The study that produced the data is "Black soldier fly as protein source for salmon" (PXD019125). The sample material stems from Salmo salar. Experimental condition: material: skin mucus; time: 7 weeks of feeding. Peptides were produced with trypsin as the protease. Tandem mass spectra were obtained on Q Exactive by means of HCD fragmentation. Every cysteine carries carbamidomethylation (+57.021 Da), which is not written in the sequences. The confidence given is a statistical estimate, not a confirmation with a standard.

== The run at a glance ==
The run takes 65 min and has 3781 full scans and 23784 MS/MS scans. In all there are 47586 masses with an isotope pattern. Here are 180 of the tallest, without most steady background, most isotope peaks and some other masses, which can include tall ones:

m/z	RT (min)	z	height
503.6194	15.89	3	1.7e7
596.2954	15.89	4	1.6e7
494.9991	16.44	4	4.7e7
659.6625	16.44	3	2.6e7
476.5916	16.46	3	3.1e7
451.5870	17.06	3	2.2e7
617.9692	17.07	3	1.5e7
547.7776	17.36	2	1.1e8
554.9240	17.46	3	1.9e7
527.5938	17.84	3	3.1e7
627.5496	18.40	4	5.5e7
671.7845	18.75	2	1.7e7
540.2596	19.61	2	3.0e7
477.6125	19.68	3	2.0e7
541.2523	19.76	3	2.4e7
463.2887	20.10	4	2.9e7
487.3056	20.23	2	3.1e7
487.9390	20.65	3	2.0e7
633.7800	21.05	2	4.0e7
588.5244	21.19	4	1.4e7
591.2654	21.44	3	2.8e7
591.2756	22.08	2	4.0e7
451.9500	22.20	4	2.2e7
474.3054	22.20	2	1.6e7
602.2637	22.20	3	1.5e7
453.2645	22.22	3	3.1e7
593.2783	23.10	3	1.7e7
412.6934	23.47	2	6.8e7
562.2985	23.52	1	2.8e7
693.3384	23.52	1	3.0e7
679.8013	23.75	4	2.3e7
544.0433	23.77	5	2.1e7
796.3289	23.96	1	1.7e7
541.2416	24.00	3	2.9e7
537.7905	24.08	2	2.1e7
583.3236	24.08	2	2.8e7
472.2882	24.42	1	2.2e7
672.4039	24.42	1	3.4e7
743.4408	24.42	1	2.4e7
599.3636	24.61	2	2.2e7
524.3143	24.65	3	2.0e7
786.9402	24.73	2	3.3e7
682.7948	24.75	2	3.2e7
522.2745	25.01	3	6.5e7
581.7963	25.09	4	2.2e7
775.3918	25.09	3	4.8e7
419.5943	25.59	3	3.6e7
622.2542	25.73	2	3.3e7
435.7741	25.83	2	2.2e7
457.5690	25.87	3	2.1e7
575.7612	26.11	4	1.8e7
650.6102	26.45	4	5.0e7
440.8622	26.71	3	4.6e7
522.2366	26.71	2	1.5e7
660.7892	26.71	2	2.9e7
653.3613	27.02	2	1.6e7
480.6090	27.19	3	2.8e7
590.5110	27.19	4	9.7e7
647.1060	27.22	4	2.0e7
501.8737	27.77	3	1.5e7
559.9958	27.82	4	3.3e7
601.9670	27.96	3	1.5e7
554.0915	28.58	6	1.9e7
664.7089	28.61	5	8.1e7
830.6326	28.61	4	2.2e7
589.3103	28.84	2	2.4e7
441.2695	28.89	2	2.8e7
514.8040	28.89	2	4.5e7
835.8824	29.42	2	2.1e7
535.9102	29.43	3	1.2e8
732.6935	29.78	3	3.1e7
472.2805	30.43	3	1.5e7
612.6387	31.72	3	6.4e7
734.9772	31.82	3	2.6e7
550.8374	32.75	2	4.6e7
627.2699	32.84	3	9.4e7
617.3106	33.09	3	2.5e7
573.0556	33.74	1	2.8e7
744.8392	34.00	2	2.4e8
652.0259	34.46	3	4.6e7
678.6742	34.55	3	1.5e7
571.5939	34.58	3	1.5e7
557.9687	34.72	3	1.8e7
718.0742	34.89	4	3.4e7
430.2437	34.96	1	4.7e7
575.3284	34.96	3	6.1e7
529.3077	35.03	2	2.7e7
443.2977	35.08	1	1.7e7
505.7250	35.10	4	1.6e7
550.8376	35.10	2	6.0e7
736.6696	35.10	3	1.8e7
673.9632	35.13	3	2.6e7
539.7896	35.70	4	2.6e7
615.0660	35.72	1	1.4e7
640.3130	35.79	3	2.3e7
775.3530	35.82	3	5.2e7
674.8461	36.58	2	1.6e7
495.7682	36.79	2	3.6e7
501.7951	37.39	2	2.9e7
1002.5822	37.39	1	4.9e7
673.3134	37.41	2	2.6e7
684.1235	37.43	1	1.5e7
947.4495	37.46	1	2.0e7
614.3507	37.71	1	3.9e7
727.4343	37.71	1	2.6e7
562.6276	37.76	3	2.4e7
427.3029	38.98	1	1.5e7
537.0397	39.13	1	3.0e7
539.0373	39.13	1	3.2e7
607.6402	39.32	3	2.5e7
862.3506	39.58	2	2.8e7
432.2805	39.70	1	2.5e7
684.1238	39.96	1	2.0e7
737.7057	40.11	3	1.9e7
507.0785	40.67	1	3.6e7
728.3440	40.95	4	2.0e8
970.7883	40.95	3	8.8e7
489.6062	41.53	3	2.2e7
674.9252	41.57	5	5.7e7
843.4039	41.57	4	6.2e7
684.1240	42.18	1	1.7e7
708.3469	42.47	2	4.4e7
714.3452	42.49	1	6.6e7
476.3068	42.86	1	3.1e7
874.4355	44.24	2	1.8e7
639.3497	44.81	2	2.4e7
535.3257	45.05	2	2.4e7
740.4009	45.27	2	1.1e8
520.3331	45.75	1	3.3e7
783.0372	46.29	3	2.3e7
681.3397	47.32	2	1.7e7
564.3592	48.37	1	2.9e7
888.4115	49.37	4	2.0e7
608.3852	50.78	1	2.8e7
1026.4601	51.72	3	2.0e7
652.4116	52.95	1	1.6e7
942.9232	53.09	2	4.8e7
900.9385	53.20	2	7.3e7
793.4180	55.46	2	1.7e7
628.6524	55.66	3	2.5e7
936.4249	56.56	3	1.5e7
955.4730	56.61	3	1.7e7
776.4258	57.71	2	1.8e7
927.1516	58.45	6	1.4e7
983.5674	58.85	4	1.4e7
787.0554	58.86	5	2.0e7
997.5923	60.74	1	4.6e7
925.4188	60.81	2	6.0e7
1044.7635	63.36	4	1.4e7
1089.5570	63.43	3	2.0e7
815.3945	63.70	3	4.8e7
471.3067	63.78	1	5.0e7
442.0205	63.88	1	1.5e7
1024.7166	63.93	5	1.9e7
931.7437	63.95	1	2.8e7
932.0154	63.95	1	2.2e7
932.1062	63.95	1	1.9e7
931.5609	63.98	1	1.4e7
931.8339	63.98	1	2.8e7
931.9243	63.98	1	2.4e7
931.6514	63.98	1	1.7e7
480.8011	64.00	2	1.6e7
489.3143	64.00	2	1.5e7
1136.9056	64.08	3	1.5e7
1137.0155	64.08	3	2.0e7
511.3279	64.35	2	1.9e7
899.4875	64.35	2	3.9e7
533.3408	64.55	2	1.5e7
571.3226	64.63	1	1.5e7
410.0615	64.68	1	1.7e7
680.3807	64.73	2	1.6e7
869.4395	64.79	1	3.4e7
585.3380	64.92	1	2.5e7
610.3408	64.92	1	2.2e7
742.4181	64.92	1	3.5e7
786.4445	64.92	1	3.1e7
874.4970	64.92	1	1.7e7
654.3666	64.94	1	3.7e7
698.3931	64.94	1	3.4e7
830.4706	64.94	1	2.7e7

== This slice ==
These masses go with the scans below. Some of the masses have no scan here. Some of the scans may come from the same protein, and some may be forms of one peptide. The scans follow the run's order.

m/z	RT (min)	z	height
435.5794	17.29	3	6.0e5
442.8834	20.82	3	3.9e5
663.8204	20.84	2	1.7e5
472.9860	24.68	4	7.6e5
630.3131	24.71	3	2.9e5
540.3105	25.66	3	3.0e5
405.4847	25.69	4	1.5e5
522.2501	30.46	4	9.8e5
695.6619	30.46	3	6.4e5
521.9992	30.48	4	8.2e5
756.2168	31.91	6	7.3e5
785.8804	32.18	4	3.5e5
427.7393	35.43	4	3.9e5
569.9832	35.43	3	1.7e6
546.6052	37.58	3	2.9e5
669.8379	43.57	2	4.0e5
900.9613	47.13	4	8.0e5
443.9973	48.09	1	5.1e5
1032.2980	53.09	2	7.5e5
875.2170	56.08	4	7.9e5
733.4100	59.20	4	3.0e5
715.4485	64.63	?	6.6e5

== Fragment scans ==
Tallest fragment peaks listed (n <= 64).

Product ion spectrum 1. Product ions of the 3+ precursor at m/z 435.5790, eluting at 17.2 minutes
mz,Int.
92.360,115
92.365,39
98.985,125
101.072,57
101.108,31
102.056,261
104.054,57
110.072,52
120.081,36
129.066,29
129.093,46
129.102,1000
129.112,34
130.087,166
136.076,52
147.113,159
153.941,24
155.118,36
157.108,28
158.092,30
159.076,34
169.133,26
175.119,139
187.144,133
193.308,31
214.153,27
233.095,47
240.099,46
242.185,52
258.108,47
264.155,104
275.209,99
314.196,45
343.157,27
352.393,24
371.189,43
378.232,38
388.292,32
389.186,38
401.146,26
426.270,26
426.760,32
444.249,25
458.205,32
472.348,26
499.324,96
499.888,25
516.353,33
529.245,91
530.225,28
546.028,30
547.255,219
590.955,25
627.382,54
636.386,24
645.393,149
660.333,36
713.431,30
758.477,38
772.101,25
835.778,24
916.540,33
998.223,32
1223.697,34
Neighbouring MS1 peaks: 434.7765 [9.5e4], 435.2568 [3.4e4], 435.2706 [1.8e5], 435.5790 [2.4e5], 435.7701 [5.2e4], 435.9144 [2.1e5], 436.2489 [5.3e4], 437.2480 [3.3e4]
Match: KMESALEQLKK
Conf.: 99%
Other contenders: none in contention
Marked peaks: 101.072 = immonium Q; 101.108 = a1; 102.056 = immonium E; 104.054 = immonium M; 129.102 = y1-H2O; 130.087 = y1-NH3; 147.113 = y1; 275.209 = y2; 314.196 = y5-H2O²⁺; 388.292 = y3; 389.186 = b3; 458.205 = b4-H2O; 499.324 = y4-NH3; 516.353 = y4; 529.245 = b5-H2O; 530.225 = b5-NH3; 547.255 = b5; 627.382 = y5-H2O; 645.393 = y5; 660.333 = b6; 758.477 = y6; 916.540 = y8

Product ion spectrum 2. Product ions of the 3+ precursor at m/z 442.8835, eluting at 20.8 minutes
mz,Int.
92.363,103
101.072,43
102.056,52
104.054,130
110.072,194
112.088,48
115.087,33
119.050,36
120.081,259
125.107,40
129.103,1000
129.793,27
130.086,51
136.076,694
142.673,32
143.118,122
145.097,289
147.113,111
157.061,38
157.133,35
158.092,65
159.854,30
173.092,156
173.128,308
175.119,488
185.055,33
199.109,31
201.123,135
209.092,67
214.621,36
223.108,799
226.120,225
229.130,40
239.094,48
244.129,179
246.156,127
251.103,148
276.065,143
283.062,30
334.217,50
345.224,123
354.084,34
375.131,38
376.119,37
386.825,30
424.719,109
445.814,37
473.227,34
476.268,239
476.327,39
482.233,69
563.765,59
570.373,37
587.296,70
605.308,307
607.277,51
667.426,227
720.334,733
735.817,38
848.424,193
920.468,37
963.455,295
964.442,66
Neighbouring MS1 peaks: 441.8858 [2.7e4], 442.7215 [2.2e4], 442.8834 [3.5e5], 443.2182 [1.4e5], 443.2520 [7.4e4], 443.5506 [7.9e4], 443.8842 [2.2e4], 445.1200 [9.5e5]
Match: LSYDKDEMVAR
Conf.: 99%
Other contenders: none in contention
Marked peaks: 102.056 = immonium E; 104.054 = immonium M; 112.088 = immonium R-NH3; 136.076 = immonium Y; 158.092 = y1-NH3; 173.128 = a2; 175.119 = y1; 201.123 = b2; 223.108 = internal SY-CO; 229.130 = y2-NH3; 244.129 = internal DK; 246.156 = y2; 251.103 = internal SY; 345.224 = y3; 376.119 = internal DEM; 424.719 = y7²⁺; 473.227 = y8-H2O²⁺; 476.268 = y4; 482.233 = y8²⁺; 563.765 = y9²⁺; 587.296 = y5-H2O; 605.308 = y5; 607.277 = y10²⁺; 720.334 = y6; 848.424 = y7; 963.455 = y8

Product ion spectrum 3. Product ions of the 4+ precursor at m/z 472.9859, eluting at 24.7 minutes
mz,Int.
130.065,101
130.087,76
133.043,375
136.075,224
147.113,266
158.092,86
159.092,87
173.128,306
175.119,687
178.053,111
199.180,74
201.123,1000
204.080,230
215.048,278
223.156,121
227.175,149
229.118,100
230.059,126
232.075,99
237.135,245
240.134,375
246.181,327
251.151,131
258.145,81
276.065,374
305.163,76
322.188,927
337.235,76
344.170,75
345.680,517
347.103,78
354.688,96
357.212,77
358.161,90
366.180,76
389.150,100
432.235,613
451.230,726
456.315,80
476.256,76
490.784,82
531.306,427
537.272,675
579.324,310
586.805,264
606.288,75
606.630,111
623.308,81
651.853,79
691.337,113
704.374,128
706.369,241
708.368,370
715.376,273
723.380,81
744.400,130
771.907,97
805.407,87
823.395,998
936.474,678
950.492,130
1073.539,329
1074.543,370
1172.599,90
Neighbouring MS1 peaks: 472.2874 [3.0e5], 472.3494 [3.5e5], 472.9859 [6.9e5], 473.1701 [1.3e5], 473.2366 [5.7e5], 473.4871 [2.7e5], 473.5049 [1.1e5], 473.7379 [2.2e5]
Match: ACDLEKVHLDEKEFR
Conf.: 99%
Other contenders: none in contention
Marked peaks: 133.043 = immonium C(cam); 158.092 = y1-NH3; 175.119 = y1; 201.123 = internal DL-CO; 204.080 = a2; 223.156 = internal HL-CO; 229.118 = internal DL; 232.075 = b2; 237.135 = internal VH; 240.134 = internal EK-H2O; 251.151 = internal HL; 258.145 = internal EK; 276.065 = internal CD; 305.163 = y2-NH3; 322.188 = y2; 345.680 = y5-H2O²⁺; 347.103 = b3; 354.688 = y5²⁺; 357.212 = internal EKV; 358.161 = internal DLE; 366.180 = internal HLD; 389.150 = internal CDL; 451.230 = y3; 537.272 = y8²⁺; 579.324 = y4; 586.805 = y9²⁺; 606.630 = y14³⁺; 691.337 = y5-NH3; 706.369 = y11-H2O²⁺; 708.368 = y5; 715.376 = y11²⁺; 823.395 = y6; 936.474 = y7; 1073.539 = y8; 1074.543 = y8 13C; 1172.599 = y9

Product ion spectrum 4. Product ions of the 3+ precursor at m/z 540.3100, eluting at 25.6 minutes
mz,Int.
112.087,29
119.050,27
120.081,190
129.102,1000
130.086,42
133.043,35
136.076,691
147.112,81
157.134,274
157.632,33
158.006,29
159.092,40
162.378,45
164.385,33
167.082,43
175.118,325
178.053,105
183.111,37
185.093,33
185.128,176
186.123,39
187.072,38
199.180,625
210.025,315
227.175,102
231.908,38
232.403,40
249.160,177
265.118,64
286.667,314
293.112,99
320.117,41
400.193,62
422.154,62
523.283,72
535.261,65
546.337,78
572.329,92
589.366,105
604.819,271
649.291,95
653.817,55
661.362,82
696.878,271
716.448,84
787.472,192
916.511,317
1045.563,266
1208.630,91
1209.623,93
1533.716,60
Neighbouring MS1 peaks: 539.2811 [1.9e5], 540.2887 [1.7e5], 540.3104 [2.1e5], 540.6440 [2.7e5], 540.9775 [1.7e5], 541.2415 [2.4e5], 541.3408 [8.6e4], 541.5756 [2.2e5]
Match: IIALYEEAGIKKDR
Conf.: 99%
Other contenders: none in contention
Marked peaks: 112.087 = immonium R-NH3; 136.076 = immonium Y; 157.134 = internal IA-CO; 175.118 = y1; 185.128 = internal IA; 199.180 = a2; 227.175 = b2; 265.118 = internal YE-CO; 293.112 = internal YE; 422.154 = internal YEE; 523.283 = y9²⁺; 546.337 = y4; 604.819 = y10²⁺; 661.362 = y11²⁺; 696.878 = y12²⁺; 716.448 = y6; 787.472 = y7; 916.511 = y8; 1045.563 = y9; 1208.630 = y10; 1209.623 = y10 13C

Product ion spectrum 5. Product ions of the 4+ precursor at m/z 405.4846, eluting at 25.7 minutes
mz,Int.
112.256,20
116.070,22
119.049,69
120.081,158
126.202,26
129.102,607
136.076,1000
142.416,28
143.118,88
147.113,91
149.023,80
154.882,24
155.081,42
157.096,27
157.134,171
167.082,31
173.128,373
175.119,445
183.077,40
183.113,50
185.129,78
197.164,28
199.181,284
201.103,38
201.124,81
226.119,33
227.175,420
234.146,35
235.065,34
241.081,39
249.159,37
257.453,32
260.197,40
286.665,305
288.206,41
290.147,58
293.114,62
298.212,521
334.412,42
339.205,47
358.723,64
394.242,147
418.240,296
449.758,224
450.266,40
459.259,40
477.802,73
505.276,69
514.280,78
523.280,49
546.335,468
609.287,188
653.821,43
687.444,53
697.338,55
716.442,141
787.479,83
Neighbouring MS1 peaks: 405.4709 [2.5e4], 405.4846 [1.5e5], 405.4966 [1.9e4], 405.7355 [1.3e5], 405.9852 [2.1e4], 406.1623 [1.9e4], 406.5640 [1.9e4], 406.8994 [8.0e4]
Same neutral mass as scan 4, in a different charge state and at about the same time. Shared peaks include scan 4's b2, y1, y4, y6, y7 and y9²⁺.
Match: IIALYEEAGIKKDR
Conf.: 99%
Other contenders: none in contention
Marked peaks: 136.076 = immonium Y; 157.134 = internal IA-CO; 175.119 = y1; 185.129 = internal IA; 199.181 = a2; 227.175 = b2; 290.147 = y2; 293.114 = internal YE; 298.212 = b3; 358.723 = y6²⁺; 394.242 = y7²⁺; 418.240 = y3; 449.758 = y8-H2O²⁺; 514.280 = y9-H2O²⁺; 523.280 = y9²⁺; 546.335 = y4; 716.442 = y6; 787.479 = y7

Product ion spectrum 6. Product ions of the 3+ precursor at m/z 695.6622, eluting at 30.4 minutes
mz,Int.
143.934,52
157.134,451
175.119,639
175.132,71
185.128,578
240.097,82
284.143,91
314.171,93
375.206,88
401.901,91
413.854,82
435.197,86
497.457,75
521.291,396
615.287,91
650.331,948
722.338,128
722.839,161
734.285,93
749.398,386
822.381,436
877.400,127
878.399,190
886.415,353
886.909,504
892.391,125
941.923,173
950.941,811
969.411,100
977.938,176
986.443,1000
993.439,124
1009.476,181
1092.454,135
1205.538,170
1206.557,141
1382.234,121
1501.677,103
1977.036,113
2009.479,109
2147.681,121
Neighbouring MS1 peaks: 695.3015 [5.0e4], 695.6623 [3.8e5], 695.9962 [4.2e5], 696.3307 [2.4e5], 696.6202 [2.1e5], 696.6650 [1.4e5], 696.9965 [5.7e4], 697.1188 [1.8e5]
Match: LAEQAERYDEMVESMKR
Conf.: 99%
Other contenders: none in contention
Marked peaks: 157.134 = a2; 175.119 = y1; 185.128 = b2; 314.171 = b3; 375.206 = y6²⁺; 435.197 = internal RYD; 521.291 = y4; 650.331 = y5; 722.338 = y11²⁺; 722.839 = y11²⁺ 13C; 749.398 = y6; 822.381 = y13²⁺; 877.400 = y14-H2O²⁺; 886.415 = y14²⁺; 886.909 = y14²⁺ 13C; 941.923 = y15-H2O²⁺; 950.941 = y15²⁺; 977.938 = y16-NH3²⁺; 986.443 = y16²⁺; 1009.476 = y8; 1205.538 = b10

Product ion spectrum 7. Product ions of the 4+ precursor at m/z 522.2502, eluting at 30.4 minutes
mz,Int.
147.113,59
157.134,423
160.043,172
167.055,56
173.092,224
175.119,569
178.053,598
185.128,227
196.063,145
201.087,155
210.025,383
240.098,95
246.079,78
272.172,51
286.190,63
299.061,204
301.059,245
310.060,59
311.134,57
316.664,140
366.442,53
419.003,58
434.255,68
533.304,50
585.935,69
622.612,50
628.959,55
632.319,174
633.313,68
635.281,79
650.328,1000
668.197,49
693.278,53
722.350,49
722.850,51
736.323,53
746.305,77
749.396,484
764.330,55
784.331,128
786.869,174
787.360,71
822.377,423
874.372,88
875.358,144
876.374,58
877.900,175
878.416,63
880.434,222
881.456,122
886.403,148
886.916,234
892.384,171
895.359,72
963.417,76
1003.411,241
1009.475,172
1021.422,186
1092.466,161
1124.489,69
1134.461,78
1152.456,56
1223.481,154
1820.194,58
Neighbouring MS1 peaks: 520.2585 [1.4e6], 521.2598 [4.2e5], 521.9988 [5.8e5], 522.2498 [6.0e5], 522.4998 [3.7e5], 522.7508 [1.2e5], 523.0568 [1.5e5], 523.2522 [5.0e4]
Match: LAEQAERYDEMVESMKR picked at isotope +1
Conf.: 99%
Other contenders: none in contention
Marked peaks: 157.134 = a2; 173.092 = internal AE-CO; 175.119 = y1; 185.128 = b2; 201.087 = internal AE; 286.190 = y2-NH3; 316.664 = y5-H2O²⁺; 434.255 = y3; 632.319 = y5-H2O; 633.313 = y5-NH3; 635.281 = y10-H2O²⁺; 650.328 = y5; 722.350 = y11²⁺; 722.850 = y11²⁺ 13C; 749.396 = y6; 786.869 = y12²⁺; 822.377 = y13²⁺; 877.900 = y14-NH3²⁺; 880.434 = y7; 886.403 = y14²⁺; 1009.475 = y8; 1124.489 = y9

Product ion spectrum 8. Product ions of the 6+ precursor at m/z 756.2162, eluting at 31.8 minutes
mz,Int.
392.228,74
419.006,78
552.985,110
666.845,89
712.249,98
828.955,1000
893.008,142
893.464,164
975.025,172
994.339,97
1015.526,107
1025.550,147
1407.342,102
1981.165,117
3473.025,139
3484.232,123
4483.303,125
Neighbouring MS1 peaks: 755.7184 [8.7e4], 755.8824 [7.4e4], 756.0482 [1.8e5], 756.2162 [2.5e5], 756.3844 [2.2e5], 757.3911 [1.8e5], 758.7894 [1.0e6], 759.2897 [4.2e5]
Match: TFNQVEIKPEMCGHYLGEFSITYKPVKHGRPGIGATHSSR picked at isotope +3
Conf.: 50%
Other contenders: TFN[Deamidated]QVEIKPEMCGHYLGEFSITYKPVKHGRPGIGATHSSR picked at isotope +2 (confidence 5%)
Either deamidation, or the instrument picked a heavier isotope.
Marked peaks under the best match: 666.845 = y13²⁺; 712.249 = internal PEMCGH; 828.955 = y16²⁺; 893.008 = y17²⁺

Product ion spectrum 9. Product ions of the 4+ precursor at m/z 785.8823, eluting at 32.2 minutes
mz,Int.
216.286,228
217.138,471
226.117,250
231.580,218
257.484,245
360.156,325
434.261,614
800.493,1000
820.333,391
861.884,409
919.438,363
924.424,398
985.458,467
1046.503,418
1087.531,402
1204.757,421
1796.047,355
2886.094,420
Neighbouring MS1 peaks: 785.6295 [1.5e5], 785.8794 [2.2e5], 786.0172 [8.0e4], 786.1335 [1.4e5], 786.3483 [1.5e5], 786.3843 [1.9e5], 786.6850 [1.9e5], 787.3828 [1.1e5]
Match: IMDWYKENTAQKSYEAHEDPGVISVTK picked at isotope +1
Conf.: 60%
Other contenders: none in contention
Marked peaks: 217.138 = a2; 360.156 = b3; 434.261 = y4; 800.493 = y8; 1087.531 = y20²⁺

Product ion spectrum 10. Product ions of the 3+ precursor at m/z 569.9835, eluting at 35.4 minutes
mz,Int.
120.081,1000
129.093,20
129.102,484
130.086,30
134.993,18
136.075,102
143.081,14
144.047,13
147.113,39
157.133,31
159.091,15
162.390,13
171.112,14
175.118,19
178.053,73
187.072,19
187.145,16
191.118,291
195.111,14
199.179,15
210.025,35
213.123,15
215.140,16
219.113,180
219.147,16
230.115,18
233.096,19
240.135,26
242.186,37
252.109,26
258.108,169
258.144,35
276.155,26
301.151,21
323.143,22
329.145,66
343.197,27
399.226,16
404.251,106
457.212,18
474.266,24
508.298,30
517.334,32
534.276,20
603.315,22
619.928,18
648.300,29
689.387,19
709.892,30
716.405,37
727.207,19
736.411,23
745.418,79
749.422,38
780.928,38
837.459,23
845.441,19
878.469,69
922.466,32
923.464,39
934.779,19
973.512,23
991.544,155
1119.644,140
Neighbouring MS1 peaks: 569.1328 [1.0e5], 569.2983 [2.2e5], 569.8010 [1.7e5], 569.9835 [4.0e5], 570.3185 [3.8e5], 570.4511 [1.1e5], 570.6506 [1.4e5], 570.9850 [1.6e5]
Match: FAADAIKLETMIKEK
Conf.: 99%
Other contenders: none in contention
Marked peaks: 120.081 = immonium F; 129.102 = y1-H2O; 130.086 = y1-NH3; 143.081 = internal AA; 147.113 = y1; 187.072 = internal AD; 191.118 = a2; 219.113 = b2; 233.096 = internal TM; 242.186 = internal IK; 258.108 = internal AAD; 258.144 = y2-H2O; 276.155 = y2; 329.145 = internal AADA; 404.251 = y3; 517.334 = y4; 736.411 = y13-H2O²⁺; 745.418 = y13²⁺; 749.422 = y6; 878.469 = y7; 991.544 = y8; 1119.644 = y9

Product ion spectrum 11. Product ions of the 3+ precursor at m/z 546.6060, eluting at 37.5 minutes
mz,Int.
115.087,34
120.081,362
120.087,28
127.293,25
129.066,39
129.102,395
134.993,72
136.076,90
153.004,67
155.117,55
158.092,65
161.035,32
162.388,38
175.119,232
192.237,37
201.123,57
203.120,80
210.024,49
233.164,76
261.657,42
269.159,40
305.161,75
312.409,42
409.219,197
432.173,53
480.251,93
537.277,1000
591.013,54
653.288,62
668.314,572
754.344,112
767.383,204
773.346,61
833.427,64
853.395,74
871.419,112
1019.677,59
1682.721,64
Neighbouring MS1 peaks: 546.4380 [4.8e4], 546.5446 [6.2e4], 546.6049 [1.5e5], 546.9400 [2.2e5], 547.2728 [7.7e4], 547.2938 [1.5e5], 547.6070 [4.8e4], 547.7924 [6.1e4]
Match: KYDYTTVVMGASFR
Conf.: 90%
Other contenders: none in contention
Marked peaks: 120.081 = immonium F; 129.066 = internal GA; 136.076 = immonium Y; 158.092 = y1-NH3; 175.119 = y1; 201.123 = internal TV; 305.161 = y2-NH3; 409.219 = y3; 480.251 = y4; 537.277 = y5; 653.288 = b5-H2O; 668.314 = y6; 754.344 = b6-H2O; 767.383 = y7; 853.395 = b7-H2O; 871.419 = b7

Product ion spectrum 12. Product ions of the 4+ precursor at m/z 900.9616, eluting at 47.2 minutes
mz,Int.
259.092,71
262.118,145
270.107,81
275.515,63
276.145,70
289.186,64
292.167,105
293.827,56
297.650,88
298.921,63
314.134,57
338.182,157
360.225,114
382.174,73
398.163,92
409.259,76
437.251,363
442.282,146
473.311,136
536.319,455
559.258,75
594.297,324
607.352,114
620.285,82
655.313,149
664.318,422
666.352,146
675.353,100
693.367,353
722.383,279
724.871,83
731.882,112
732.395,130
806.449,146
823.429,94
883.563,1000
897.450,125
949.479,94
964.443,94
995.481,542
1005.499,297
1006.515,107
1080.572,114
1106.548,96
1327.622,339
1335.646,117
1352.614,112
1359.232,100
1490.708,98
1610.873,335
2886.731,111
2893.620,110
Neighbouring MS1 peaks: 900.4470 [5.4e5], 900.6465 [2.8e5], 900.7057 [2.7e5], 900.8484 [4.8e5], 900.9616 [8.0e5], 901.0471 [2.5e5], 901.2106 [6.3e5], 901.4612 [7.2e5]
Match: HTVVVADTGDFNAIEEYKPQDATTNPSLILAAAK picked at isotope +1
Conf.: 90%
Other contenders: none in contention
Marked peaks: 259.092 = internal EE; 262.118 = internal FN; 289.186 = y3; 292.167 = internal YK; 338.182 = b3; 360.225 = y4; 437.251 = b4; 442.282 = y9²⁺; 473.311 = y5; 536.319 = b5; 607.352 = b6; 620.285 = b12-NH3²⁺; 655.313 = b13-H2O²⁺; 664.318 = b13²⁺; 722.383 = b7; 823.429 = b8; 883.563 = y9; 995.481 = b10; 1080.572 = y20²⁺; 1327.622 = b13; 1610.873 = y16

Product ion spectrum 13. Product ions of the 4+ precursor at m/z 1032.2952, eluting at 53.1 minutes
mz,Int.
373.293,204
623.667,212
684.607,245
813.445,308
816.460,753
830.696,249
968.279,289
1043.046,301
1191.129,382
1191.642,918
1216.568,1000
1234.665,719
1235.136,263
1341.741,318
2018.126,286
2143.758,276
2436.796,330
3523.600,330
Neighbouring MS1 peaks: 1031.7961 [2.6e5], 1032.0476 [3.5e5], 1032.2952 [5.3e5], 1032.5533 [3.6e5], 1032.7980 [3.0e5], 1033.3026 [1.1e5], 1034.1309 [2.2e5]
Match: NTGEVKALAGCDLLTISPSLLGELSKDHSTVTPMLTVQK picked at isotope +2
Conf.: 60%
Other contenders: none in contention
Marked peaks: 813.445 = b8; 816.460 = y7; 1191.129 = y22²⁺; 1216.568 = b12; 1234.665 = y23²⁺; 1341.741 = y12

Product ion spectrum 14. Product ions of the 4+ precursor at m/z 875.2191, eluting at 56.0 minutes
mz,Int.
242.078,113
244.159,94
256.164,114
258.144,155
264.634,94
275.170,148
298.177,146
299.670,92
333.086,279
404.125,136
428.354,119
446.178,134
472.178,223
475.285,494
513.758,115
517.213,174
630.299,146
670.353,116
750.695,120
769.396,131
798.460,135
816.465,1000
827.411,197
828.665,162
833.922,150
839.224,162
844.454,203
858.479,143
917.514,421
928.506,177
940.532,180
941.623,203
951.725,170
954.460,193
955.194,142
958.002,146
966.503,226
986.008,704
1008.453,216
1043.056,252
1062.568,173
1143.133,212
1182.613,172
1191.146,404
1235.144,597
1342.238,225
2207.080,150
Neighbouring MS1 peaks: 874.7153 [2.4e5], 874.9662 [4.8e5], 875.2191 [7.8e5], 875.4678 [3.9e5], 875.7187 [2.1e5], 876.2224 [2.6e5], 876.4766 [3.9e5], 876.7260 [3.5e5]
Match: ALAGCDLLTISPSLLGELSKDHSTVTPMLTVQK picked at isotope +2
Conf.: 60%
Other contenders: none in contention
Marked peaks: 256.164 = b3; 258.144 = y2-NH3; 275.170 = y2; 298.177 = internal ISP; 333.086 = internal GCD; 404.125 = internal AGCD; 475.285 = y4; 670.353 = internal PMLTVQ; 798.460 = y7-H2O; 816.465 = y7; 917.514 = y8; 986.008 = y18²⁺; 1182.613 = y22-NH3²⁺; 1191.146 = y22²⁺

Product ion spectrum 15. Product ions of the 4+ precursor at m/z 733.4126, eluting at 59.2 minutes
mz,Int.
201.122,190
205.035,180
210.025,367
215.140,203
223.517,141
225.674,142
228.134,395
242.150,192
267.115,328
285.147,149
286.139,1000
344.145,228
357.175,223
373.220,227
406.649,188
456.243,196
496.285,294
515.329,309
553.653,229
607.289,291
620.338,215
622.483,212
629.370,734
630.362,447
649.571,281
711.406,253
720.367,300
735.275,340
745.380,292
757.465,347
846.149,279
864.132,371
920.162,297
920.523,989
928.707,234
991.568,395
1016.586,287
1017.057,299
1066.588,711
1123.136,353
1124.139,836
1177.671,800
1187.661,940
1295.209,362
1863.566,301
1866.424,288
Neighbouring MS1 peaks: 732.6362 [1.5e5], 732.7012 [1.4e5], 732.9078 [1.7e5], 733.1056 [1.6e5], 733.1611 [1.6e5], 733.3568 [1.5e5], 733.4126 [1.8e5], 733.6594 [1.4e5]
Match: VAGLDVELTVEERNLLSVAYKNVIGAR picked at isotope +2
Conf.: 90%
Other contenders: none in contention
Marked peaks: 201.122 = internal TV; 215.140 = internal LT; 228.134 = b3; 242.150 = internal AGL; 286.139 = internal GLD; 344.145 = internal DVE; 357.175 = internal AGLD; 456.243 = b5; 496.285 = y9²⁺; 515.329 = y5; 629.370 = y6; 711.406 = y19³⁺; 757.465 = y7; 920.162 = y25³⁺; 920.523 = y8; 991.568 = y9; 1066.588 = y19²⁺; 1123.136 = y20²⁺; 1177.671 = y11; 1187.661 = y21²⁺

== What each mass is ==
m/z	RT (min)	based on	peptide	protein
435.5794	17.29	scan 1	KMESALEQLKK	Transaldolase (A0ABM3E089)
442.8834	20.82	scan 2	LSYDKDEMVAR	Transaldolase (A0ABM3E089)
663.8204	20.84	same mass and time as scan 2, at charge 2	LSYDKDEMVAR	Transaldolase (A0ABM3E089)
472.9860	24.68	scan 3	ACDLEKVHLDEKEFR	Transaldolase (A0ABM3E089)
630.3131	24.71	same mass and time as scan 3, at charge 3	ACDLEKVHLDEKEFR	Transaldolase (A0ABM3E089)
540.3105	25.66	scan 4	IIALYEEAGIKKDR	Transaldolase (A0ABM3E089)
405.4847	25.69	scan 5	IIALYEEAGIKKDR	Transaldolase (A0ABM3E089)
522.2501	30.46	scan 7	LAEQAERYDEMVESMKR picked at isotope +1	14-3-3 protein epsilon (A0A1S3NQH2)
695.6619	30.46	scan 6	LAEQAERYDEMVESMKR	14-3-3 protein epsilon (A0A1S3NQH2)
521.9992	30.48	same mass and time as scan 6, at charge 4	LAEQAERYDEMVESMKR	14-3-3 protein epsilon (A0A1S3NQH2)
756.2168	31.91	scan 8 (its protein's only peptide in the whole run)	TFNQVEIKPEMCGHYLGEFSITYKPVKHGRPGIGATHSSR picked at isotope +3 (uncertain)	RS15, if the peptide is right (rests on one peptide)
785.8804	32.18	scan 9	IMDWYKENTAQKSYEAHEDPGVISVTK picked at isotope +1 (uncertain)	Transaldolase (A0ABM3E089), if the peptide is right
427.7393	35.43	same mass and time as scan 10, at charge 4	FAADAIKLETMIKEK	Transaldolase (A0ABM3E089)
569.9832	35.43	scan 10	FAADAIKLETMIKEK	Transaldolase (A0ABM3E089)
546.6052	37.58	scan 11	KYDYTTVVMGASFR	Transaldolase (A0ABM3E089)
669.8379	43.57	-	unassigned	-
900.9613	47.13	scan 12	HTVVVADTGDFNAIEEYKPQDATTNPSLILAAAK picked at isotope +1	Transaldolase (A0ABM3E089)
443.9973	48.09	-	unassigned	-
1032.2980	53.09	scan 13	NTGEVKALAGCDLLTISPSLLGELSKDHSTVTPMLTVQK picked at isotope +2 (uncertain)	Transaldolase (A0ABM3E089), if the peptide is right
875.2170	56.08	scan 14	ALAGCDLLTISPSLLGELSKDHSTVTPMLTVQK picked at isotope +2 (uncertain)	Transaldolase (A0ABM3E089), if the peptide is right
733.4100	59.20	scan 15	VAGLDVELTVEERNLLSVAYKNVIGAR picked at isotope +2	14-3-3 protein epsilon (A0A1S3NQH2)
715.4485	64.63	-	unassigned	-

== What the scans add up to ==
- Scans 1, 2, 3, 4, 5, 10, 11 and 12: 7 peptides of Transaldolase (LOC106587773, A0ABM3E089). These scans cover residues 11-55, 112-122, 126-139, 227-240, 282-296 and 316-330 of its 338 residues. Scans 9, 13 and 14 may belong here too.
- Scans 6, 7 and 15: 2 peptides of 14-3-3 protein epsilon (LOC106580784, A0A1S3NQH2). These scans cover residues 13-56 of its 257 residues.